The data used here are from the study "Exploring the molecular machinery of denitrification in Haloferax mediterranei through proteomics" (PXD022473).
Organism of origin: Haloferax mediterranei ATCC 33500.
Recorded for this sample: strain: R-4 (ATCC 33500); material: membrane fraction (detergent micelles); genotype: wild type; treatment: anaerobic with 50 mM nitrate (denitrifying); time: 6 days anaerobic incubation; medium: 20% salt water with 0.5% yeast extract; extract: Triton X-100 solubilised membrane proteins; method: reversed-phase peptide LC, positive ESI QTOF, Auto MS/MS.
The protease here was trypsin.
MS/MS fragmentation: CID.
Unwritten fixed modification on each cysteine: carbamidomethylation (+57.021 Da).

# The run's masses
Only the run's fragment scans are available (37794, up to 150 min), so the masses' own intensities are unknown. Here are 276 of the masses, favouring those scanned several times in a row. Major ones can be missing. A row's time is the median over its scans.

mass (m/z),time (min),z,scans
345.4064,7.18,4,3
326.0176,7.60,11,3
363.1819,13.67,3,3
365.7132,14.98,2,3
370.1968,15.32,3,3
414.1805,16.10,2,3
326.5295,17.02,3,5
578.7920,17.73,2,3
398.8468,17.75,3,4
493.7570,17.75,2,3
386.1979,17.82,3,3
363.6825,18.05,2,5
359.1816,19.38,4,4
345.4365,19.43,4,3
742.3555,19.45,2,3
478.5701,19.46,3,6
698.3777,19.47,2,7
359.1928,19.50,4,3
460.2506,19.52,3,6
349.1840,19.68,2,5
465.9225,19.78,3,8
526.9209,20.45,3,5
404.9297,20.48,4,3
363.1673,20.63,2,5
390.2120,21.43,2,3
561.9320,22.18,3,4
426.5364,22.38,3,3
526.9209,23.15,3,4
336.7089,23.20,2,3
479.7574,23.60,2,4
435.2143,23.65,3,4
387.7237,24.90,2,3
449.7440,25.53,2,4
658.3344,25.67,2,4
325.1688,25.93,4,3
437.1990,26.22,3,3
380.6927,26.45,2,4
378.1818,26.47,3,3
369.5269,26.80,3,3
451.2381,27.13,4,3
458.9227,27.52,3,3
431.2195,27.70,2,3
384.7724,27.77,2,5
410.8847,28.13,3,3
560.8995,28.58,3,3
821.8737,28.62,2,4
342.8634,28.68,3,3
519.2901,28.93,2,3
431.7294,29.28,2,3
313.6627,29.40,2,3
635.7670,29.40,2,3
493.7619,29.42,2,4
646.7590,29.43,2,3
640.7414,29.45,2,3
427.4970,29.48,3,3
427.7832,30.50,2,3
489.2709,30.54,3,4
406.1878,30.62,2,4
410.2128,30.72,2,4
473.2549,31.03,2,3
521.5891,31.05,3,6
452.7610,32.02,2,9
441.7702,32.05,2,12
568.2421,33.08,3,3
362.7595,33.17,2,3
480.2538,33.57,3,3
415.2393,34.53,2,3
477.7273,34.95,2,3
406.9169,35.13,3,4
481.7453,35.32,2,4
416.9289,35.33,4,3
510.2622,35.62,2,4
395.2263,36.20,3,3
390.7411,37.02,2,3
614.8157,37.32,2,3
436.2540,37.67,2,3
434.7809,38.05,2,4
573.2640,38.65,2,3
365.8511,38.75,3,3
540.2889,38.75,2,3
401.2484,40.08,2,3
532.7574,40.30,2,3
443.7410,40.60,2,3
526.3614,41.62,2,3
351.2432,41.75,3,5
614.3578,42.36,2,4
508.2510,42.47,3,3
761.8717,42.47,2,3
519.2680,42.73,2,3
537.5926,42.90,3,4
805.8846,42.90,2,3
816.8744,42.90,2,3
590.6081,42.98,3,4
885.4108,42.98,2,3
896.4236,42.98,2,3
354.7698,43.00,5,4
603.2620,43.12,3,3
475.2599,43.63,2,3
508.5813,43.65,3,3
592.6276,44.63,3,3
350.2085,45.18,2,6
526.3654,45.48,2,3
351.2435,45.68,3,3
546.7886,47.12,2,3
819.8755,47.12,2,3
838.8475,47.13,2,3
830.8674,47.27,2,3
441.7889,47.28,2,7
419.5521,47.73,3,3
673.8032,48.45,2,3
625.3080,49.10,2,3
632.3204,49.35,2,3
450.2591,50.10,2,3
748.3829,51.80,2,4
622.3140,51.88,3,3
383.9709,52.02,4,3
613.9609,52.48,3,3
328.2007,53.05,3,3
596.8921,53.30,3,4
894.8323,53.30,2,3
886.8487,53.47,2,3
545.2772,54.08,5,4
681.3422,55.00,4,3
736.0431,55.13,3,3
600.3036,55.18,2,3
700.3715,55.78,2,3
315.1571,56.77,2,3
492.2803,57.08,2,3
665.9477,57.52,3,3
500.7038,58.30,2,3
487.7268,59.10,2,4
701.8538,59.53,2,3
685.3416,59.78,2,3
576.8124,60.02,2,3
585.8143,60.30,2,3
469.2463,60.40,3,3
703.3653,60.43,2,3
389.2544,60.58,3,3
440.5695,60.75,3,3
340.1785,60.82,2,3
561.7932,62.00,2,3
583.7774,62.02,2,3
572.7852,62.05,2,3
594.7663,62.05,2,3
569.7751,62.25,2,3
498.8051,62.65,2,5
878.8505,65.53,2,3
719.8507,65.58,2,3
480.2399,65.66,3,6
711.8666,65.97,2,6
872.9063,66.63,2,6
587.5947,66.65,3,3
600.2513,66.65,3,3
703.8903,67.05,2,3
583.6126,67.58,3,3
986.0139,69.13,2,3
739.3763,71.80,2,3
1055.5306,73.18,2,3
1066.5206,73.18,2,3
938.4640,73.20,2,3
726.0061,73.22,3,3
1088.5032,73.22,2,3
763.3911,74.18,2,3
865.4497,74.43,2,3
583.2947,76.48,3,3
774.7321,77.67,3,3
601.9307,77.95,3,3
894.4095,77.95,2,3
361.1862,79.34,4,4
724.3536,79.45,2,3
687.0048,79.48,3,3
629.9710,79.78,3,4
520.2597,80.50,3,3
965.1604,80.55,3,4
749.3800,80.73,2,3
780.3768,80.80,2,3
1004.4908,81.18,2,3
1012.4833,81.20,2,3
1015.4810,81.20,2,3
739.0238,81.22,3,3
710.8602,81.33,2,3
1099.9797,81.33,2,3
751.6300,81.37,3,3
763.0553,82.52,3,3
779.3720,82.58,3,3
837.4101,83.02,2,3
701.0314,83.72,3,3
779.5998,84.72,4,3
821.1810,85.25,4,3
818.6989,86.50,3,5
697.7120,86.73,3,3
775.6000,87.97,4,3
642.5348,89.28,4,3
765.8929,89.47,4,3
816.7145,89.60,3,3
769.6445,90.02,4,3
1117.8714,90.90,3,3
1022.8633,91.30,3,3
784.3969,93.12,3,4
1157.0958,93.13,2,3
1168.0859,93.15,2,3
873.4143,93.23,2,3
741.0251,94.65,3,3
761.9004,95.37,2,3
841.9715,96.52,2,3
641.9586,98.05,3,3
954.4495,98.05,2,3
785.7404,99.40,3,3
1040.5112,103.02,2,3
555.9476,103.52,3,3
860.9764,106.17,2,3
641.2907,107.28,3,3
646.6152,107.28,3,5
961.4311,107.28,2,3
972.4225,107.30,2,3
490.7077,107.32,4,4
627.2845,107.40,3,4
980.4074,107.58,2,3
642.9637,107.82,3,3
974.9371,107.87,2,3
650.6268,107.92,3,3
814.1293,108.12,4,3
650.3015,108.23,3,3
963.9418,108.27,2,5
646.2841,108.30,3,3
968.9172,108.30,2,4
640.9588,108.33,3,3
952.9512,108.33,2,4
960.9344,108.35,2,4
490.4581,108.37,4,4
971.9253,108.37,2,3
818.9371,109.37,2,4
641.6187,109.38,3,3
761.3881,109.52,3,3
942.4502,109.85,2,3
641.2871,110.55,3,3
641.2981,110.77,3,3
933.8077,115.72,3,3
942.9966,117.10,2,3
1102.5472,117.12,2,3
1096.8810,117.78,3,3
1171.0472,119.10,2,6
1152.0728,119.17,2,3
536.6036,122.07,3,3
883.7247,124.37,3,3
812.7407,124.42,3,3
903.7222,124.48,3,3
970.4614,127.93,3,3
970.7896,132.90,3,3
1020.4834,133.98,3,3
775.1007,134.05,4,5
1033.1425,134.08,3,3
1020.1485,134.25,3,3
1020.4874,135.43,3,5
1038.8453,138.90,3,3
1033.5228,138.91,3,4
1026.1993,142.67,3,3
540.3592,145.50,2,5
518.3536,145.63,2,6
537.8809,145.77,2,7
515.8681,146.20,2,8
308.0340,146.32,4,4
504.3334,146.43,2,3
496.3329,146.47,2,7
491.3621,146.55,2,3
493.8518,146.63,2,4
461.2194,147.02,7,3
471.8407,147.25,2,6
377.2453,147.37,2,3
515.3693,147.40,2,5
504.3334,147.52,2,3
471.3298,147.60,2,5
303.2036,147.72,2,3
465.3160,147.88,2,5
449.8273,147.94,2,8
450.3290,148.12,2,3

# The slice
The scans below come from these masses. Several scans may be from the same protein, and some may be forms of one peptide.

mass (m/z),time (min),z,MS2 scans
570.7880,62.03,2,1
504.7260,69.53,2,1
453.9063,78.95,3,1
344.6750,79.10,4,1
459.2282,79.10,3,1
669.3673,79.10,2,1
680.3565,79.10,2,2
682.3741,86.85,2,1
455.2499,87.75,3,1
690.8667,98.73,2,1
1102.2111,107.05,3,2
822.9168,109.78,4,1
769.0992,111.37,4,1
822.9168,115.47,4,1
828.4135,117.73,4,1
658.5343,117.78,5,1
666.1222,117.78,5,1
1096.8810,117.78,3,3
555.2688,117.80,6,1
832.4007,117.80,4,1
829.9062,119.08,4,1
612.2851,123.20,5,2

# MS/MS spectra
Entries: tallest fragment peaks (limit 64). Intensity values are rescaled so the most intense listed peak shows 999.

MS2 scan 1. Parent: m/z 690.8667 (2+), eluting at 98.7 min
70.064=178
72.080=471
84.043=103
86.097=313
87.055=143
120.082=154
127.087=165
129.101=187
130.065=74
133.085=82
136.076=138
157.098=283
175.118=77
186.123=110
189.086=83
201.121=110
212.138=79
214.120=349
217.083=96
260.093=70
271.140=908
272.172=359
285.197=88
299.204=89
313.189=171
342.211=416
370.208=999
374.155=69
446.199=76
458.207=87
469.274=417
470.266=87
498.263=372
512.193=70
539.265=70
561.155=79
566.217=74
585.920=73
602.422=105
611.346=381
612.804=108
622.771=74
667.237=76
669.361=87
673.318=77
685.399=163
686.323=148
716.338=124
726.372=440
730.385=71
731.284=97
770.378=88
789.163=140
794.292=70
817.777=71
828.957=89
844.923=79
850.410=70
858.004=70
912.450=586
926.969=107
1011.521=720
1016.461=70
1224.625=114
ID: (carb)-LGGVVWDLPEPR (0.90)
Protein: NADH dehydrogenase, subunit CD (Ubiquinone) (nuoCD, I3R386)
Annotated peaks: immonium P = 70.064, immonium V = 72.080, immonium E-H2O = 84.043, immonium L/I = 86.097, a1 = 129.101, b1 = 157.098, y1 = 175.118, a2 = 186.123, b2 = 214.120, b3 = 271.140, y2 = 272.172, a4 = 342.211, b4 = 370.208, b5 = 469.274, y4 = 498.263, y5 = 611.346, y6 = 726.372, b7 = 770.378, y7 = 912.450, y8 = 1011.521, y11 = 1224.625

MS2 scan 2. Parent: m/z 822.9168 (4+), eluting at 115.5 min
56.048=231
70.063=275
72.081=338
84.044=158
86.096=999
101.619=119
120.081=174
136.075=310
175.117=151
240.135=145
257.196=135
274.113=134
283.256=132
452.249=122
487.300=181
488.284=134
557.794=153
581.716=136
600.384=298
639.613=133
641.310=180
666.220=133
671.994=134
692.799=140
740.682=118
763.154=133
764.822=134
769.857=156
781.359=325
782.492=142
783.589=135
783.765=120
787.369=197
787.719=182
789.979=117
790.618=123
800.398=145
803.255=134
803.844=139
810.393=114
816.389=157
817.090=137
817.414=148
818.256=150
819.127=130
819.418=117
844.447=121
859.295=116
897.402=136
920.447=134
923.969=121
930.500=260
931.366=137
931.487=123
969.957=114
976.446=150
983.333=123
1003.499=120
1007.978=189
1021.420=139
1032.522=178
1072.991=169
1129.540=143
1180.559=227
ID: IRDFLDGLPEALEEYHDMITSNEILQAR (0.90)
Protein: NADH dehydrogenase, subunit CD (Ubiquinone) (nuoCD, I3R386)
Annotated peaks: immonium P = 70.063, immonium E-H2O = 84.044, immonium L/I = 86.096, immonium F = 120.081, immonium Y = 136.075, y1 = 175.117, y4 = 487.300, y5 = 600.384, b17³⁺ = 671.994, b7-NH3 = 800.398, b7 = 817.414, b8 = 930.500, b18²⁺ = 1072.991, b19²⁺ = 1129.540

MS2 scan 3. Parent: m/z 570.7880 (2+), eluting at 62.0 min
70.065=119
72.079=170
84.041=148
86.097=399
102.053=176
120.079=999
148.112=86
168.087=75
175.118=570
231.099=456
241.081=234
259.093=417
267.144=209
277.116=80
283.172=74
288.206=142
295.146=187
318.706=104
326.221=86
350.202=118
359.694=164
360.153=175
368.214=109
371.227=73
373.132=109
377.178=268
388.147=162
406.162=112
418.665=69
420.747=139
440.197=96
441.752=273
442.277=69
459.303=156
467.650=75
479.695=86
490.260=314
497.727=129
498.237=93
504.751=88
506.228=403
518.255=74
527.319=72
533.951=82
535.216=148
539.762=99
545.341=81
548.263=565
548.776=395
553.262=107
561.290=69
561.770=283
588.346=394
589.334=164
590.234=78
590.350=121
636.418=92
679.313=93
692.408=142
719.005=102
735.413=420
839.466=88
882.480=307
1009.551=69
ID: EEFFEK(carb)IR (0.90)
Protein: NADH dehydrogenase, subunit CD (Ubiquinone) (nuoCD, I3R386)
Annotated peaks: immonium L/I = 86.097, a1 = 102.053, immonium F = 120.079, y1 = 175.118, a2 = 231.099, b2-H2O = 241.081, b2 = 259.093, y2 = 288.206, int. FF = 295.146, y5-NH3²⁺ = 359.694, y5²⁺ = 368.214, b3-H2O = 388.147, b3 = 406.162, y6²⁺ = 441.752, y3-NH3 = 442.277, y3 = 459.303, b4-H2O = 535.216, y4 = 588.346, y5 = 735.413, y6 = 882.480

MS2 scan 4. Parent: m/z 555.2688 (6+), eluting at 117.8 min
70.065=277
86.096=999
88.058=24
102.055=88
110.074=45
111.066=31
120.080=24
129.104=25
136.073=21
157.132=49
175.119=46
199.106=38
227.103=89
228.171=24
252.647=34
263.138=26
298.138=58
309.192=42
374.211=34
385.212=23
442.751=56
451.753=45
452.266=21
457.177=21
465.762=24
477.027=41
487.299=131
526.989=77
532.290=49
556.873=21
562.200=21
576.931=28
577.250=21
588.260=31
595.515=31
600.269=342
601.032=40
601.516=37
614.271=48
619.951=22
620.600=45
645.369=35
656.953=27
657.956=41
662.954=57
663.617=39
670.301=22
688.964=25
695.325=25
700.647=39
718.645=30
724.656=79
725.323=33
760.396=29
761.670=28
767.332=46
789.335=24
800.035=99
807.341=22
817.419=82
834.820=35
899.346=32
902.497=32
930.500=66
Relative to scan 2, the neutral mass is about 37.93 Da heavier. The peaks in common include scan 2's b7, b8, y1 and y4.
ID: IRDFLDGLPEALEEYHDMITSNEILQAR plus a calcium ion in place of two protons (+37.947 Da), site not determined (0.90)
Protein: NADH dehydrogenase, subunit CD (Ubiquinone) (nuoCD, I3R386)
Annotated peaks: immonium P = 70.065, immonium L/I = 86.096, immonium E = 102.055, immonium H = 110.074, immonium F = 120.080, immonium Y = 136.073, y1 = 175.119, int. PE-CO = 199.106, int. PE = 227.103, int. PEA = 298.138, y3 = 374.211, b3 = 385.212, b8²⁺ = 465.762, y4 = 487.299, b4 = 532.290, y14³⁺ = 576.931, y15³⁺ = 619.951, b5 = 645.369, y16³⁺ = 662.954, y17³⁺ = 700.647, b6 = 760.396, y19³⁺ = 767.332, b7 = 817.419, b8 = 930.500

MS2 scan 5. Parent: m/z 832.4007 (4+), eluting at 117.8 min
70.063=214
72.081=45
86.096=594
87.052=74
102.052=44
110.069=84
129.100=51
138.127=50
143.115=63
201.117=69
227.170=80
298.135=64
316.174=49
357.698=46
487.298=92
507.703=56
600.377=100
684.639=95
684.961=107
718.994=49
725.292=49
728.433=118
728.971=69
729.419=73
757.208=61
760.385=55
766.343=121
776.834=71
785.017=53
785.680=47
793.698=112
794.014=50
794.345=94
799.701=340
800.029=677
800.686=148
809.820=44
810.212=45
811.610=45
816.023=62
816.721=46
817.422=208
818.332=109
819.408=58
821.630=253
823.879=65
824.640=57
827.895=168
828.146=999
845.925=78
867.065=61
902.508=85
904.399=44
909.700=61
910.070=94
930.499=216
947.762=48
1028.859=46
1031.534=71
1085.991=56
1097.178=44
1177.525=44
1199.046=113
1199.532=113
ID: IRDFLDGLPEALEEYHDMITSNEILQAR plus a calcium ion in place of two protons (+37.947 Da), site not determined (0.40)
Protein: NADH dehydrogenase, subunit CD (Ubiquinone) (nuoCD, I3R386), if the peptide is right
Annotated peaks: immonium P = 70.063, immonium L/I = 86.096, immonium H = 110.069, y4 = 487.298, y5 = 600.377, b17³⁺ = 684.639, y6 = 729.419, b6 = 760.385, b20³⁺ = 799.701, b20³⁺ iso1 = 800.029, b7 = 817.422, precursor-H2O⁴⁺ = 827.895, precursor-NH3⁴⁺ = 828.146, y14²⁺ = 845.925, a8 = 902.508, b8 = 930.499, y9 = 1031.534, y18²⁺ = 1085.991, b20²⁺ = 1199.046

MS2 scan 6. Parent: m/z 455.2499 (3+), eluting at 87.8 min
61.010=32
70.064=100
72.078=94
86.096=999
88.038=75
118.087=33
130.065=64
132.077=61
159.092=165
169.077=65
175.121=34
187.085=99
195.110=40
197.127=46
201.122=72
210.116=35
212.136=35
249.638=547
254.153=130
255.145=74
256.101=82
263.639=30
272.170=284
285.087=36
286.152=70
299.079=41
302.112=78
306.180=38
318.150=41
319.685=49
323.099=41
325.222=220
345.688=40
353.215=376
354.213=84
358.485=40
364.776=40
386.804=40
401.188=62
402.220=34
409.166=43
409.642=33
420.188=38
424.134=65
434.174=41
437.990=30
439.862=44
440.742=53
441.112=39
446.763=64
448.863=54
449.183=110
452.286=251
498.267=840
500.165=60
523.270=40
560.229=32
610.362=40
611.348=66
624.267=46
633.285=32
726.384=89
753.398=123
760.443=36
Relative to scan 1, the neutral mass is about 16.99 Da lighter. Shared peaks include scan 1's y1, y2, y4, y5 and y6. Shifted by that mass: scan 1's b2 to 197.127, b3 to 254.153, b4 to 353.215, b5 to 452.286, b7 to 753.398.
ID: (+26)-LGGVVWDLPEPR (0.90)
Protein: NADH dehydrogenase, subunit CD (Ubiquinone) (nuoCD, I3R386)
Annotated peaks: immonium P = 70.064, immonium V = 72.078, immonium L/I = 86.096, immonium D = 88.038, immonium W = 159.092, y1 = 175.121, b2 = 197.127, y4²⁺ = 249.638, b3 = 254.153, y2-NH3 = 255.145, y2 = 272.170, int. WD = 302.112, y5²⁺ = 306.180, a4 = 325.222, b4 = 353.215, b5 = 452.286, y4 = 498.267, y5 = 611.348, y6 = 726.384, b7 = 753.398

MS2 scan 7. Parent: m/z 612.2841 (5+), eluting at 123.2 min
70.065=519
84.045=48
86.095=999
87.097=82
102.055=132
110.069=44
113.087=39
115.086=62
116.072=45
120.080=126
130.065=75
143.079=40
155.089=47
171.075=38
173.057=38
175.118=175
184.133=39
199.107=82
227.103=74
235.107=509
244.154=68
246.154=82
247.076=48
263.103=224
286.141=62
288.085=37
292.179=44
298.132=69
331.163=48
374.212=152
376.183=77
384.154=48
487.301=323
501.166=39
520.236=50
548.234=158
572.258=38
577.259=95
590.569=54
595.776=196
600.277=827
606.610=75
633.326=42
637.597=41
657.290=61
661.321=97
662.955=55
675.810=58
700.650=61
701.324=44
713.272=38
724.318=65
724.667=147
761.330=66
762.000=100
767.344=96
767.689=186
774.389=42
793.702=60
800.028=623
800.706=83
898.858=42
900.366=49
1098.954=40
ID: DFLDGLPEALEEYHDMITSNEILQAR plus a calcium ion in place of two protons (+37.947 Da), site not determined (0.40)
Protein: NADH dehydrogenase, subunit CD (Ubiquinone) (nuoCD, I3R386), if the peptide is right
Annotated peaks: immonium P = 70.065, immonium E-H2O = 84.045, immonium L/I = 86.095, immonium E = 102.055, immonium H = 110.069, immonium F = 120.080, int. DG = 173.057, y1 = 175.118, int. PE-CO = 199.107, int. PE = 227.103, a2 = 235.107, y4²⁺ = 244.154, y2 = 246.154, int. DM = 247.076, b2 = 263.103, int. LDG = 286.141, y5-NH3²⁺ = 292.179, y3 = 374.212, b3 = 376.183, y4 = 487.301, a5 = 520.236, b5 = 548.234, a6 = 633.326, b6 = 661.321, y16³⁺ = 662.955, y17³⁺ = 700.650, y18³⁺ = 724.318, y19³⁺ = 767.344

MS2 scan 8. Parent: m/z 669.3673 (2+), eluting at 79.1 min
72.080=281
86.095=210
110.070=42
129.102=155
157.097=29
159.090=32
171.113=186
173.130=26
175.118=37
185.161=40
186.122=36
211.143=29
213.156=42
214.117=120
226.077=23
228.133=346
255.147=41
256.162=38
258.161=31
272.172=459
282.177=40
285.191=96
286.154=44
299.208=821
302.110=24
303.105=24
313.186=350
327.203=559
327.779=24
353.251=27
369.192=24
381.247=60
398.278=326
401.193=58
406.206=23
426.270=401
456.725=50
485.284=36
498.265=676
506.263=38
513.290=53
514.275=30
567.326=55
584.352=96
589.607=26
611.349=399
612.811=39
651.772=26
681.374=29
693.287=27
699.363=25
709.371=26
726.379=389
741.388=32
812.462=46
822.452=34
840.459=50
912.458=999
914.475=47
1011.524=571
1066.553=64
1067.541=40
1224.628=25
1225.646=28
Against scan 6, the neutral mass is about 26.01 Da lighter. Recurring here: scan 6's y1, y2, y4, y5 and y6. Shifted by that mass: scan 6's b4 to 327.203, b5 to 426.270.
ID: LGGVVWDLPEPR (0.99)
Protein: NADH dehydrogenase, subunit CD (Ubiquinone) (nuoCD, I3R386)
Annotated peaks: immonium V = 72.080, immonium L/I = 86.095, int. GV-CO = 129.102, int. GV = 157.097, immonium W = 159.090, b2 = 171.113, y1 = 175.118, int. LP = 211.143, int. GGV = 214.117, b3 = 228.133, y2-NH3 = 255.147, int. VW-CO = 258.161, y2 = 272.172, int. VW = 286.154, a4 = 299.208, int. GGVV = 313.186, b4 = 327.203, a5 = 398.278, b5 = 426.270, y7²⁺ = 456.725, y4 = 498.265, y8²⁺ = 506.263, y5 = 611.349, y11²⁺ = 612.811, b7-H2O = 709.371, y6 = 726.379, a8 = 812.462, b8-H2O = 822.452, b8 = 840.459, y7 = 912.458, y8 = 1011.524, b10 = 1066.553, y11 = 1224.628

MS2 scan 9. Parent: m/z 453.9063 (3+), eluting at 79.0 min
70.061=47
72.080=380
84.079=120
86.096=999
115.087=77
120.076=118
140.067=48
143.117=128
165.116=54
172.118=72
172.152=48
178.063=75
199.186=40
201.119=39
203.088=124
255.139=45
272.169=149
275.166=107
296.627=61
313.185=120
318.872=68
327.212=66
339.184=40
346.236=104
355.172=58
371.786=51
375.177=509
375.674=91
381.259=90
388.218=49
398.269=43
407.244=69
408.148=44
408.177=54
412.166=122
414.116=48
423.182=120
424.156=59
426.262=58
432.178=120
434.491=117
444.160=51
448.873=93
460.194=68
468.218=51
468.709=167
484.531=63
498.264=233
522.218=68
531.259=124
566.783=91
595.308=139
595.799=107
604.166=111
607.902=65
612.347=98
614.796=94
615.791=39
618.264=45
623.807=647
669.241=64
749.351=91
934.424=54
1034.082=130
Relative to scan 8, the neutral mass is about 21.98 Da heavier. The peaks in common include scan 8's b5, y2 and y4. Shifted by that mass, divided by the ion's charge: that scan's y7 to 934.424, y11²⁺ to 623.807.
ID: LGGVVWDLPEPR plus a sodium ion in place of a proton (+21.982 Da), site not determined (0.90)
Protein: NADH dehydrogenase, subunit CD (Ubiquinone) (nuoCD, I3R386)
Annotated peaks: immonium V = 72.080, immonium L/I = 86.096, a2 = 143.117, y2-NH3 = 255.139, y2 = 272.169, int. GGVV = 313.185, a5 = 398.269, b5 = 426.262, y4 = 498.264, y9²⁺ = 566.783, y10²⁺ = 595.308, b6 = 612.347, y11-H2O²⁺ = 614.796, y11²⁺ = 623.807, b7 = 749.351, y7 = 934.424

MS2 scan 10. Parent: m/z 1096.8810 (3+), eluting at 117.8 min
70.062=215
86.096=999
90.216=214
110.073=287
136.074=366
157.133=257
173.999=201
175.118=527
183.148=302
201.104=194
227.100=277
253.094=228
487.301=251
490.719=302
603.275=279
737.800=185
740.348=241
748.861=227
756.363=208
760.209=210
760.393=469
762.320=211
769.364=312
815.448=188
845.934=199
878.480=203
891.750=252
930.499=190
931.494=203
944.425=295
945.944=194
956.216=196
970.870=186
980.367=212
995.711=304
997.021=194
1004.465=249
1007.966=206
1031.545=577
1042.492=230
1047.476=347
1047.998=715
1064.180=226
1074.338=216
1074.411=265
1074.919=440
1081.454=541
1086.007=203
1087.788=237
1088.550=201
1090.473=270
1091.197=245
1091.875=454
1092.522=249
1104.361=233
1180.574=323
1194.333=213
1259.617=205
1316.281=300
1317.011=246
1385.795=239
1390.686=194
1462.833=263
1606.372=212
Same neutral mass as scan 2, in a different charge state, but 2 min later. Shared peaks include that scan's b8, y1 and y4.
ID: IRDFLDGLPEALEEYHDMITSNEILQAR (0.60)
Protein: NADH dehydrogenase, subunit CD (Ubiquinone) (nuoCD, I3R386), if the peptide is right
Annotated peaks: immonium P = 70.062, immonium L/I = 86.096, immonium H = 110.073, immonium Y = 136.074, y1 = 175.118, y4 = 487.301, b6 = 760.393, b8 = 930.499, b8 iso1 = 931.494, y9 = 1031.545, precursor-NH3³⁺ = 1091.197, y12 = 1390.686

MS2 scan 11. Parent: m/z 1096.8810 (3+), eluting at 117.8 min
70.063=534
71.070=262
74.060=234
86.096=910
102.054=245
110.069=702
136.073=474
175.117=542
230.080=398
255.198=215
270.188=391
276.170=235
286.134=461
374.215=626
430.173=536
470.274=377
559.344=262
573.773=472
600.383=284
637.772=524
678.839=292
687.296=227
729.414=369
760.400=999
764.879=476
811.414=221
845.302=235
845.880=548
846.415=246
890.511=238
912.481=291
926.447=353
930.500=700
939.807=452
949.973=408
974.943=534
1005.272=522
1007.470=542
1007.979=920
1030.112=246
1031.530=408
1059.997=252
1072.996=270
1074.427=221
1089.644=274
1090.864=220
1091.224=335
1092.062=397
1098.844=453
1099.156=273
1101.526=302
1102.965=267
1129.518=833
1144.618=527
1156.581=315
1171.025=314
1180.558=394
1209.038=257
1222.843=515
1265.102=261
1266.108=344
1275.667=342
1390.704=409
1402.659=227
Same neutral mass as scan 2, in a different charge state, but 2 min later. Recurring here: that scan's b8, b18²⁺, b19²⁺, y1 and y5.
ID: IRDFLDGLPEALEEYHDMITSNEILQAR (0.90)
Protein: NADH dehydrogenase, subunit CD (Ubiquinone) (nuoCD, I3R386)
Annotated peaks: immonium P = 70.063, immonium T = 74.060, immonium L/I = 86.096, immonium E = 102.054, immonium H = 110.069, immonium Y = 136.073, y1 = 175.117, b2 = 270.188, int. LDG = 286.134, y3 = 374.215, y4-NH3 = 470.274, y5 = 600.383, y6 = 729.414, b6 = 760.400, b8-H2O = 912.481, b8 = 930.500, b16²⁺ = 949.973, y16²⁺ = 974.943, b17²⁺ = 1007.470, b17²⁺ iso1 = 1007.979, y9 = 1031.530, b18²⁺ = 1072.996, precursor-H2O³⁺ = 1090.864, precursor-NH3³⁺ = 1091.224, b19²⁺ = 1129.518, y10 = 1144.618, b10 = 1156.581, y20-H2O²⁺ = 1171.025, y22²⁺ = 1265.102, y11 = 1275.667, y12 = 1390.704

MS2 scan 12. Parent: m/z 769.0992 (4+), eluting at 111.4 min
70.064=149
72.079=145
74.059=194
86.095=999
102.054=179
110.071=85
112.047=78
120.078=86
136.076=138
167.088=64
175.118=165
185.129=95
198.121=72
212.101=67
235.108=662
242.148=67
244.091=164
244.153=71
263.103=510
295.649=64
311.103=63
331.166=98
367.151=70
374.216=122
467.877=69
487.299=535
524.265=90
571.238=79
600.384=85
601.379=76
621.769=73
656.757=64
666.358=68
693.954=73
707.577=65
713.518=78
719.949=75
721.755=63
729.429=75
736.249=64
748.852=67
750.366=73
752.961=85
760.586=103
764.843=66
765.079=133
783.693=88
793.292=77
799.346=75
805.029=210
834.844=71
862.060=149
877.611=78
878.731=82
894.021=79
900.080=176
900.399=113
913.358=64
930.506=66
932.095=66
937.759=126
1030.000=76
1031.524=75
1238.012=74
ID: DFLDGLPEALEEYHDM(ox)ITSNEILQAR, carrying a calcium ion in place of two protons (+37.947 Da) at an undetermined site (0.40)
Protein: NADH dehydrogenase, subunit CD (Ubiquinone) (nuoCD, I3R386), if the peptide is right
Annotated peaks: immonium P = 70.064, immonium T = 74.059, immonium L/I = 86.095, immonium H = 110.071, immonium F = 120.078, immonium Y = 136.076, y1 = 175.118, int. AL = 185.129, a2 = 235.108, y4²⁺ = 244.153, b2 = 263.103, y3 = 374.216, y4 = 487.299, y5 = 600.384, y6 = 729.429, precursor-NH3⁴⁺ = 764.843, y20³⁺ = 805.029, y23³⁺ = 900.080, y8 = 930.506, y24³⁺ = 937.759

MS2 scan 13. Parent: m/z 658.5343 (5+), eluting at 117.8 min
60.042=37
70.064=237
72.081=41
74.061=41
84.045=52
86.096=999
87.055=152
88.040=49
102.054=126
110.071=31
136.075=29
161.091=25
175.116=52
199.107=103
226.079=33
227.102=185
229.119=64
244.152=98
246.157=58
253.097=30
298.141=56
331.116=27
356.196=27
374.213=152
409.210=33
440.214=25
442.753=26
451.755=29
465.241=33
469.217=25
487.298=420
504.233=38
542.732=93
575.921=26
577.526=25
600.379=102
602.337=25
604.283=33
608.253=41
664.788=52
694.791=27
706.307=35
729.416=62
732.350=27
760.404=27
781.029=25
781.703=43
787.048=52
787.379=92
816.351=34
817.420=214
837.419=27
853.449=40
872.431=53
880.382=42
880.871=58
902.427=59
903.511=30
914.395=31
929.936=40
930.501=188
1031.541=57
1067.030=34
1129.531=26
The same neutral mass as scan 2, in a different charge state, but 2 min later. The peaks in common include that scan's b7, b8, b19²⁺, y1, y4 and y5.
ID: IRDFLDGLPEALEEYHDMITSNEILQAR (0.90)
Protein: NADH dehydrogenase, subunit CD (Ubiquinone) (nuoCD, I3R386)
Annotated peaks: immonium P = 70.064, immonium T = 74.061, immonium E-H2O = 84.045, immonium L/I = 86.096, immonium N = 87.055, immonium D = 88.040, immonium E = 102.054, immonium H = 110.071, immonium Y = 136.075, y1 = 175.116, int. PE-CO = 199.107, int. PE = 227.102, int. LD = 229.119, y4²⁺ = 244.152, y2 = 246.157, int. PEA = 298.141, y3 = 374.213, b7²⁺ = 409.210, y4 = 487.298, y5 = 600.379, y6 = 729.416, b6 = 760.404, b20³⁺ = 787.048, b20³⁺ iso1 = 787.379, b7 = 817.420, b15-H2O²⁺ = 872.431, b8 = 930.501, y9 = 1031.541, y18²⁺ = 1067.030, b19²⁺ = 1129.531

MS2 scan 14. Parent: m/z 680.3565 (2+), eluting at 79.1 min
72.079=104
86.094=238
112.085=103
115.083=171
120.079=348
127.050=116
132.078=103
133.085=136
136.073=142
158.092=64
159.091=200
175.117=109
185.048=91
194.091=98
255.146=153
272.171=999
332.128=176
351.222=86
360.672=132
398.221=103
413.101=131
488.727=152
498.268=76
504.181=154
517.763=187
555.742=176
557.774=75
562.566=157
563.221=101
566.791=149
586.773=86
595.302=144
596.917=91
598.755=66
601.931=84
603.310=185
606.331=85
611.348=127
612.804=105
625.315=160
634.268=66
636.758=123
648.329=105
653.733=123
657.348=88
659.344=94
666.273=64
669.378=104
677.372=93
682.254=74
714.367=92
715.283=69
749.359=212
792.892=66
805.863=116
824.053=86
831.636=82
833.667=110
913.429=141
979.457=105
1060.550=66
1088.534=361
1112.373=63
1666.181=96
The same neutral mass as scan 9, in a different charge state and at about the same time. Shared peaks include that scan's b7, y2, y4, y9²⁺ and y10²⁺.
ID: LGGVVWDLPEPR plus a sodium ion in place of a proton (+21.982 Da), site not determined (0.90)
Protein: NADH dehydrogenase, subunit CD (Ubiquinone) (nuoCD, I3R386)
Annotated peaks: immonium V = 72.079, immonium L/I = 86.094, immonium R-NH3 = 112.085, y1-NH3 = 158.092, immonium W = 159.091, y1 = 175.117, y2-NH3 = 255.146, y2 = 272.171, y4 = 498.268, y9²⁺ = 566.791, y10²⁺ = 595.302, y5 = 611.348, b7 = 749.359, b10 = 1088.534

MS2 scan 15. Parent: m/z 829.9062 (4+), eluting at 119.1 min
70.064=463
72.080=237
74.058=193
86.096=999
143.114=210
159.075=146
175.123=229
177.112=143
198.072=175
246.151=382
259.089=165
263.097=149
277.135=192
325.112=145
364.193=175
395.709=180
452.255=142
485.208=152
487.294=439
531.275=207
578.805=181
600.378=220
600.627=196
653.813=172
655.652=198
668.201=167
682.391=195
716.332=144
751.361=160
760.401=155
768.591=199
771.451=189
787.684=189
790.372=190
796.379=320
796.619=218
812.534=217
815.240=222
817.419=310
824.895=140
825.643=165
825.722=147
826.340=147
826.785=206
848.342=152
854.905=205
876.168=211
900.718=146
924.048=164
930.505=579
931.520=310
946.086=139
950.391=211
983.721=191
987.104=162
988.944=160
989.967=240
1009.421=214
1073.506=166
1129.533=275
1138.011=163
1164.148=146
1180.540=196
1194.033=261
ID: IRDFLDGLPEALEEYHDMITS(fo)NEILQAR (0.30) or IRDFLDGLPEALEEYHDMIT(fo)SNEILQAR (0.05)
Positional isomers that this scan does not fully resolve.
Protein: NADH dehydrogenase, subunit CD (Ubiquinone) (nuoCD, I3R386), if the peptide is right
Annotated peaks, assuming the first: immonium P = 70.064, immonium L/I = 86.096, y4 = 487.294, b10²⁺ = 578.805, y5 = 600.378, b6 = 760.401, y20³⁺ = 796.379, b7 = 817.419, precursor-NH3⁴⁺ = 825.643, b8 = 930.505, y16²⁺ = 988.944, b19²⁺ = 1129.533

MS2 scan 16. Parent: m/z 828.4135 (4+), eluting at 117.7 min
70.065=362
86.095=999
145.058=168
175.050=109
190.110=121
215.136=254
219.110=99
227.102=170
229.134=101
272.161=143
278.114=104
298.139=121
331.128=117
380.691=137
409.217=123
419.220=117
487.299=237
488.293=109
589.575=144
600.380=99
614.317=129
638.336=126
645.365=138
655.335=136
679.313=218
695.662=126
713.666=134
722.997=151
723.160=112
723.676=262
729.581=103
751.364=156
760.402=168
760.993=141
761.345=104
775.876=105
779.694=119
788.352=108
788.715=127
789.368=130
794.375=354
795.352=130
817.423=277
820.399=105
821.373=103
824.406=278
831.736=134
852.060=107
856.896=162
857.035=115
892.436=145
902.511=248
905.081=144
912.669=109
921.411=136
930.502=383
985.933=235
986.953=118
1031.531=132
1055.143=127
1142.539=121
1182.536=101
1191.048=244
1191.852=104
Compared with scan 2, this peptide measures about 21.99 Da heavier. Recurring here: that scan's b7, b8, y4 and y5. Moved by the same mass, divided by the ion's charge: scan 2's b17³⁺ to 679.313.
ID: IRDFLDGLPEALEEYHDMITSNEILQAR + a sodium ion in place of a proton (+21.982 Da) (site open) (0.90)
Protein: NADH dehydrogenase, subunit CD (Ubiquinone) (nuoCD, I3R386)
Annotated peaks: immonium P = 70.065, immonium L/I = 86.095, int. IT = 215.136, int. PE = 227.102, y2-NH3 = 229.134, int. PEA = 298.139, b7²⁺ = 409.217, y4 = 487.299, y5 = 600.380, b11²⁺ = 614.317, y11²⁺ = 638.336, b5 = 645.365, b17³⁺ = 679.313, b18³⁺ = 722.997, b6 = 760.402, b20³⁺ = 794.375, b7 = 817.423, y14²⁺ = 856.896, a8 = 902.511, y15²⁺ = 921.411, b8 = 930.502, y16²⁺ = 985.933, y9 = 1031.531, y19²⁺ = 1142.539, b20-NH3²⁺ = 1182.536, b20²⁺ = 1191.048

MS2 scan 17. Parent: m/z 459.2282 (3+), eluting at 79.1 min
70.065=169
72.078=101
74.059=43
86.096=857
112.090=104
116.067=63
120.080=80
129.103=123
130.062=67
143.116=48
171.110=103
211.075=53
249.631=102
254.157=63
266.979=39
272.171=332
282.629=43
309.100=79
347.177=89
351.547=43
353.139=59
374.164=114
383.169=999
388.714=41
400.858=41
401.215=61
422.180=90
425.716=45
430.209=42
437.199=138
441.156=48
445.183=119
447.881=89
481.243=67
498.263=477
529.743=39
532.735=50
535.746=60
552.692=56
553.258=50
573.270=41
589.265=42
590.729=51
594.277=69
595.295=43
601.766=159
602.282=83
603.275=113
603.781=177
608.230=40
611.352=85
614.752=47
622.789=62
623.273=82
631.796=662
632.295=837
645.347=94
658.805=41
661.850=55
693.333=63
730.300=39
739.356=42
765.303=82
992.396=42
Relative to scan 8, the neutral mass is about 37.94 Da heavier. Recurring here: scan 8's b2, y2, y4 and y5. Moved by the same mass, divided by the ion's charge: that scan's y11²⁺ to 631.796.
ID: LGGVVWDLPEPR, carrying a calcium ion in place of two protons (+37.947 Da) at an undetermined site (0.90)
Protein: NADH dehydrogenase, subunit CD (Ubiquinone) (nuoCD, I3R386)
Annotated peaks: immonium P = 70.065, immonium V = 72.078, immonium L/I = 86.096, a2 = 143.116, b2 = 171.110, y2 = 272.171, y3 = 401.215, y4-NH3 = 481.243, y4 = 498.263, y10-H2O²⁺ = 594.277, y10²⁺ = 603.275, y5 = 611.352, y11-H2O²⁺ = 622.789, y11-NH3²⁺ = 623.273, y11²⁺ = 631.796, y11²⁺ iso1 = 632.295

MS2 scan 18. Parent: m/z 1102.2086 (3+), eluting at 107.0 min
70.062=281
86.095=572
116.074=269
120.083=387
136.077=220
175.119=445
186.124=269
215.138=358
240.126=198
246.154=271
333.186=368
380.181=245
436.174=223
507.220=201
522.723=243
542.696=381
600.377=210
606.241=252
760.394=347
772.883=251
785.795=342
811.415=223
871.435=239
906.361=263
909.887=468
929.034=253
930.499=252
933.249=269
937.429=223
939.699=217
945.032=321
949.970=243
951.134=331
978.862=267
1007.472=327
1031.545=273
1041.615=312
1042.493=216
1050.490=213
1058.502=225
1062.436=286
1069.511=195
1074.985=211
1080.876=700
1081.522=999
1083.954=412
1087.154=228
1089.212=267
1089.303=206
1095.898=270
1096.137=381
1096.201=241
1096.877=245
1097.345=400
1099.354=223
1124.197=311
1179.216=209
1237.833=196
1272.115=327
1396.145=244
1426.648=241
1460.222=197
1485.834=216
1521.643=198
Against scan 2, this peptide measures about 15.97 Da heavier. Recurring here: that scan's b8, y1 and y5.
ID: IRDFLDGLPEALEEYHDM(ox)ITSNEILQAR (0.90)
Protein: NADH dehydrogenase, subunit CD (Ubiquinone) (nuoCD, I3R386)
Annotated peaks: immonium P = 70.062, immonium L/I = 86.095, immonium F = 120.083, immonium Y = 136.077, y1 = 175.119, y2 = 246.154, y5 = 600.377, b6 = 760.394, b8 = 930.499, b16²⁺ = 949.970, b17²⁺ = 1007.472, y9 = 1031.545, precursor-CH4SO³⁺ = 1080.876, precursor-H2O³⁺ = 1096.201

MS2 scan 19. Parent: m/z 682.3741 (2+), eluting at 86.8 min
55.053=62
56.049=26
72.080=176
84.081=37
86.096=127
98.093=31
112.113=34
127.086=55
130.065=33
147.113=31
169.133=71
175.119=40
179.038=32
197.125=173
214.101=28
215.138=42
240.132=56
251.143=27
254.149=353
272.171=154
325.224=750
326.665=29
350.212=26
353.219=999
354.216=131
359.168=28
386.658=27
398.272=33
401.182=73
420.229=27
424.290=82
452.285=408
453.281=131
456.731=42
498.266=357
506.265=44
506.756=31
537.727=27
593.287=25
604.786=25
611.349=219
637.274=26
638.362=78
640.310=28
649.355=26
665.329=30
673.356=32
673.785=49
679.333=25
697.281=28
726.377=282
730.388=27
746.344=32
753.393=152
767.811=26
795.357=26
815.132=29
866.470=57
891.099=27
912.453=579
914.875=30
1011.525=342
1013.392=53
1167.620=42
Same neutral mass as scan 6, at another charge. Shared peaks include that scan's b4, b5, b7, y1, y2, y4, y5 and y6.
ID: (+26)-LGGVVWDLPEPR (0.90)
Protein: NADH dehydrogenase, subunit CD (Ubiquinone) (nuoCD, I3R386)
Annotated peaks: immonium V = 72.080, immonium L/I = 86.096, a1 = 112.113, a2 = 169.133, y1 = 175.119, b2 = 197.125, b3 = 254.149, y2 = 272.171, a4 = 325.224, b4 = 353.219, int. VWD = 401.182, a5 = 424.290, b5 = 452.285, y7²⁺ = 456.731, y4 = 498.266, y8²⁺ = 506.265, y5 = 611.349, b6 = 638.362, y6 = 726.377, b7 = 753.393, b8 = 866.470, y7 = 912.453, y8 = 1011.525, y10 = 1167.620

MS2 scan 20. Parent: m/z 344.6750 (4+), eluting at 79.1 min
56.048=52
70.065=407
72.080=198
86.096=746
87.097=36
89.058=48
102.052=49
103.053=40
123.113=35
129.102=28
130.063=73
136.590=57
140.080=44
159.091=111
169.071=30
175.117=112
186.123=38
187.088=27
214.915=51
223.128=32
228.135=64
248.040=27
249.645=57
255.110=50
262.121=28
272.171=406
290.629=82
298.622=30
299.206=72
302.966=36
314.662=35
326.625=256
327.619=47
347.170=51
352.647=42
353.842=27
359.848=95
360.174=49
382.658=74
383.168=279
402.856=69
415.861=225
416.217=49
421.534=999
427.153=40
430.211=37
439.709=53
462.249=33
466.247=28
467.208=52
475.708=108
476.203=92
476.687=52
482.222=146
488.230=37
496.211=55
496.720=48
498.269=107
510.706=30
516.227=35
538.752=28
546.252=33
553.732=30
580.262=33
ID: no confident match

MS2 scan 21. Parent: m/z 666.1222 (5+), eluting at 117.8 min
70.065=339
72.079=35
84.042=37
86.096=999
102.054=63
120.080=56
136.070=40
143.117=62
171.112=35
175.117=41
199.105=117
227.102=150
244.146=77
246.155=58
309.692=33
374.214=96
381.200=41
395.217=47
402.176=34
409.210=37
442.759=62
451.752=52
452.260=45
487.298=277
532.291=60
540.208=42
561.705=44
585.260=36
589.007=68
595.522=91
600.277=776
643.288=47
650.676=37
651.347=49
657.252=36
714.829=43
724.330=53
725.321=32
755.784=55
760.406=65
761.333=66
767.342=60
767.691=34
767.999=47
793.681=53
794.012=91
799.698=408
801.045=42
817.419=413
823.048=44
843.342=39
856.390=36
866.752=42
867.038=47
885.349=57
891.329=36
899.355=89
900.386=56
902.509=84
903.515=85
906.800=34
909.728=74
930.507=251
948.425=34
ID: IRDFLDGLPEALEEYHDMITSNEILQAR and a calcium ion in place of two protons (+37.947 Da), position not fixed by the fragments (0.40)
Protein: NADH dehydrogenase, subunit CD (Ubiquinone) (nuoCD, I3R386), if the peptide is right
Annotated peaks: immonium P = 70.065, immonium L/I = 86.096, immonium E = 102.054, immonium F = 120.080, int. GL-CO = 143.117, int. GL = 171.112, y1 = 175.117, int. PE = 227.102, y2 = 246.155, y3 = 374.214, b7²⁺ = 409.210, y4 = 487.298, b4 = 532.291, y12²⁺ = 714.829, y18³⁺ = 724.330, b6 = 760.406, y19³⁺ = 767.342, b20³⁺ = 799.698, b7 = 817.419, y22³⁺ = 856.390, a8 = 902.509, a8 iso1 = 903.515, b23³⁺ = 909.728, b8 = 930.507

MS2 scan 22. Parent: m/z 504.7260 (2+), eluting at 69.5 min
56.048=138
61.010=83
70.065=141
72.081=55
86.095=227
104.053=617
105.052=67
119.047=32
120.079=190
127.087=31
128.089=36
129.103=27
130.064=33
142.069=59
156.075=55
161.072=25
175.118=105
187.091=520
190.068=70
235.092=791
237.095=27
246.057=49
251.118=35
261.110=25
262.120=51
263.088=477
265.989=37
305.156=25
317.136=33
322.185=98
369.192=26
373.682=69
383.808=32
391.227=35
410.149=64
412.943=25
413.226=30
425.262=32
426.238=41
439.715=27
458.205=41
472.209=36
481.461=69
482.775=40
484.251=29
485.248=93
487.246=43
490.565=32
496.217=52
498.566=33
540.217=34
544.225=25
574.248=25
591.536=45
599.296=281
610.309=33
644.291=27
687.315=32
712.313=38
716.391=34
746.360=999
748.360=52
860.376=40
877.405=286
ID: MMFNYFR (0.99)
Protein: NADH dehydrogenase, subunit CD (Ubiquinone) (nuoCD, I3R386)
Annotated peaks: immonium M = 104.053, immonium F = 120.079, y1 = 175.118, a2 = 235.092, b2 = 263.088, y2-NH3 = 305.156, y2 = 322.185, y5²⁺ = 373.682, b3 = 410.149, y3 = 485.248, precursor-NH3²⁺ = 496.217, y4 = 599.296, y5 = 746.360, y6-NH3 = 860.376, y6 = 877.405

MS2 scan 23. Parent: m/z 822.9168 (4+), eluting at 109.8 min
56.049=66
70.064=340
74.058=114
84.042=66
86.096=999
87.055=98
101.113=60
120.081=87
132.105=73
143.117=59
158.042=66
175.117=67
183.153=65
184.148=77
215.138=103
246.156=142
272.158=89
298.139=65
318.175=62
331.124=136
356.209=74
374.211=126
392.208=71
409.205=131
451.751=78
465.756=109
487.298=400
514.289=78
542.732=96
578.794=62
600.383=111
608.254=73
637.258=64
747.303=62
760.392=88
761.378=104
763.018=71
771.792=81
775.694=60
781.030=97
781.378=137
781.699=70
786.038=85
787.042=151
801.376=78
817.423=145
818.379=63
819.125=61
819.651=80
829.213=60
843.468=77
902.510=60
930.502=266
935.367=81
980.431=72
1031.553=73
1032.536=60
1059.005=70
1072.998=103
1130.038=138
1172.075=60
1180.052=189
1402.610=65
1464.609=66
The same precursor as scan 2, but 6 min earlier. The peaks in common include that scan's b7, b8, b18²⁺, y1, y4 and y5.
ID: IRDFLDGLPEALEEYHDMITSNEILQAR (0.99)
Protein: NADH dehydrogenase, subunit CD (Ubiquinone) (nuoCD, I3R386)
Annotated peaks: immonium P = 70.064, immonium T = 74.058, immonium L/I = 86.096, immonium N = 87.055, immonium F = 120.081, y1 = 175.117, int. IT = 215.138, y2 = 246.156, int. PEA = 298.139, int. SNE = 331.124, y6-H2O²⁺ = 356.209, y3 = 374.211, b8²⁺ = 465.756, y4 = 487.298, b9²⁺ = 514.289, b10²⁺ = 578.794, y5 = 600.383, b6 = 760.392, b20³⁺ = 787.042, b7 = 817.423, y7 = 843.468, a8 = 902.510, b8 = 930.502, y9 = 1031.553, b18²⁺ = 1072.998, b20²⁺ = 1180.052

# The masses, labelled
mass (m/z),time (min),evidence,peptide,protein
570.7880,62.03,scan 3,EEFFEK(carb)IR,nuoCD
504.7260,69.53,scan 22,MMFNYFR,nuoCD
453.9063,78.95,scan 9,LGGVVWDLPEPR with a sodium ion in place of a proton (+21.982 Da); the site is not settled,nuoCD
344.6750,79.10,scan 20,unassigned,-
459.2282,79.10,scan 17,"LGGVVWDLPEPR and a calcium ion in place of two protons (+37.947 Da), position not fixed by the fragments",nuoCD
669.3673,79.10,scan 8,LGGVVWDLPEPR,nuoCD
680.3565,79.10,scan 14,"LGGVVWDLPEPR, carrying a sodium ion in place of a proton (+21.982 Da) at an undetermined site",nuoCD
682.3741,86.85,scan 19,(+26)-LGGVVWDLPEPR,nuoCD
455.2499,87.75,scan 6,(+26)-LGGVVWDLPEPR,nuoCD
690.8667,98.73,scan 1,(carb)-LGGVVWDLPEPR,nuoCD
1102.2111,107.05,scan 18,IRDFLDGLPEALEEYHDM(ox)ITSNEILQAR,nuoCD
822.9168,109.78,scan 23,IRDFLDGLPEALEEYHDMITSNEILQAR,nuoCD
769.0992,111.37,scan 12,DFLDGLPEALEEYHDM(ox)ITSNEILQAR with a calcium ion in place of two protons (+37.947 Da) (unlocalised) (only a guess),"nuoCD, if the peptide is right"
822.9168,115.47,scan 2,IRDFLDGLPEALEEYHDMITSNEILQAR,nuoCD
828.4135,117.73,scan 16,IRDFLDGLPEALEEYHDMITSNEILQAR + a sodium ion in place of a proton (+21.982 Da) (site open),nuoCD
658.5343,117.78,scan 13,IRDFLDGLPEALEEYHDMITSNEILQAR,nuoCD
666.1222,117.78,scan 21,"IRDFLDGLPEALEEYHDMITSNEILQAR, carrying a calcium ion in place of two protons (+37.947 Da) at an undetermined site (only a guess)","nuoCD, if the peptide is right"
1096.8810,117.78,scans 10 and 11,IRDFLDGLPEALEEYHDMITSNEILQAR,nuoCD
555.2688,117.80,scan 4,"IRDFLDGLPEALEEYHDMITSNEILQAR and a calcium ion in place of two protons (+37.947 Da), position not fixed by the fragments",nuoCD
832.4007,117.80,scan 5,"IRDFLDGLPEALEEYHDMITSNEILQAR plus a calcium ion in place of two protons (+37.947 Da), site not determined (only a guess)","nuoCD, if the peptide is right"
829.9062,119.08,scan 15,IRDFLDGLPEALEEYHDMITS(fo)NEILQAR (only a guess),"nuoCD, if the peptide is right"
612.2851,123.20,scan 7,"DFLDGLPEALEEYHDMITSNEILQAR plus a calcium ion in place of two protons (+37.947 Da), site not determined (only a guess)","nuoCD, if the peptide is right"

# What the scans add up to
- Scans 1, 2, 3, 4, 6, 8, 9, 11, 13, 14, 16, 17, 18, 19, 22 and 23: 4 peptides of NADH dehydrogenase, subunit CD (Ubiquinone) (nuoCD, I3R386). These scans cover residues 332-384 of its 557 residues. Scans 5, 7, 10, 12, 15 and 21 may belong here too.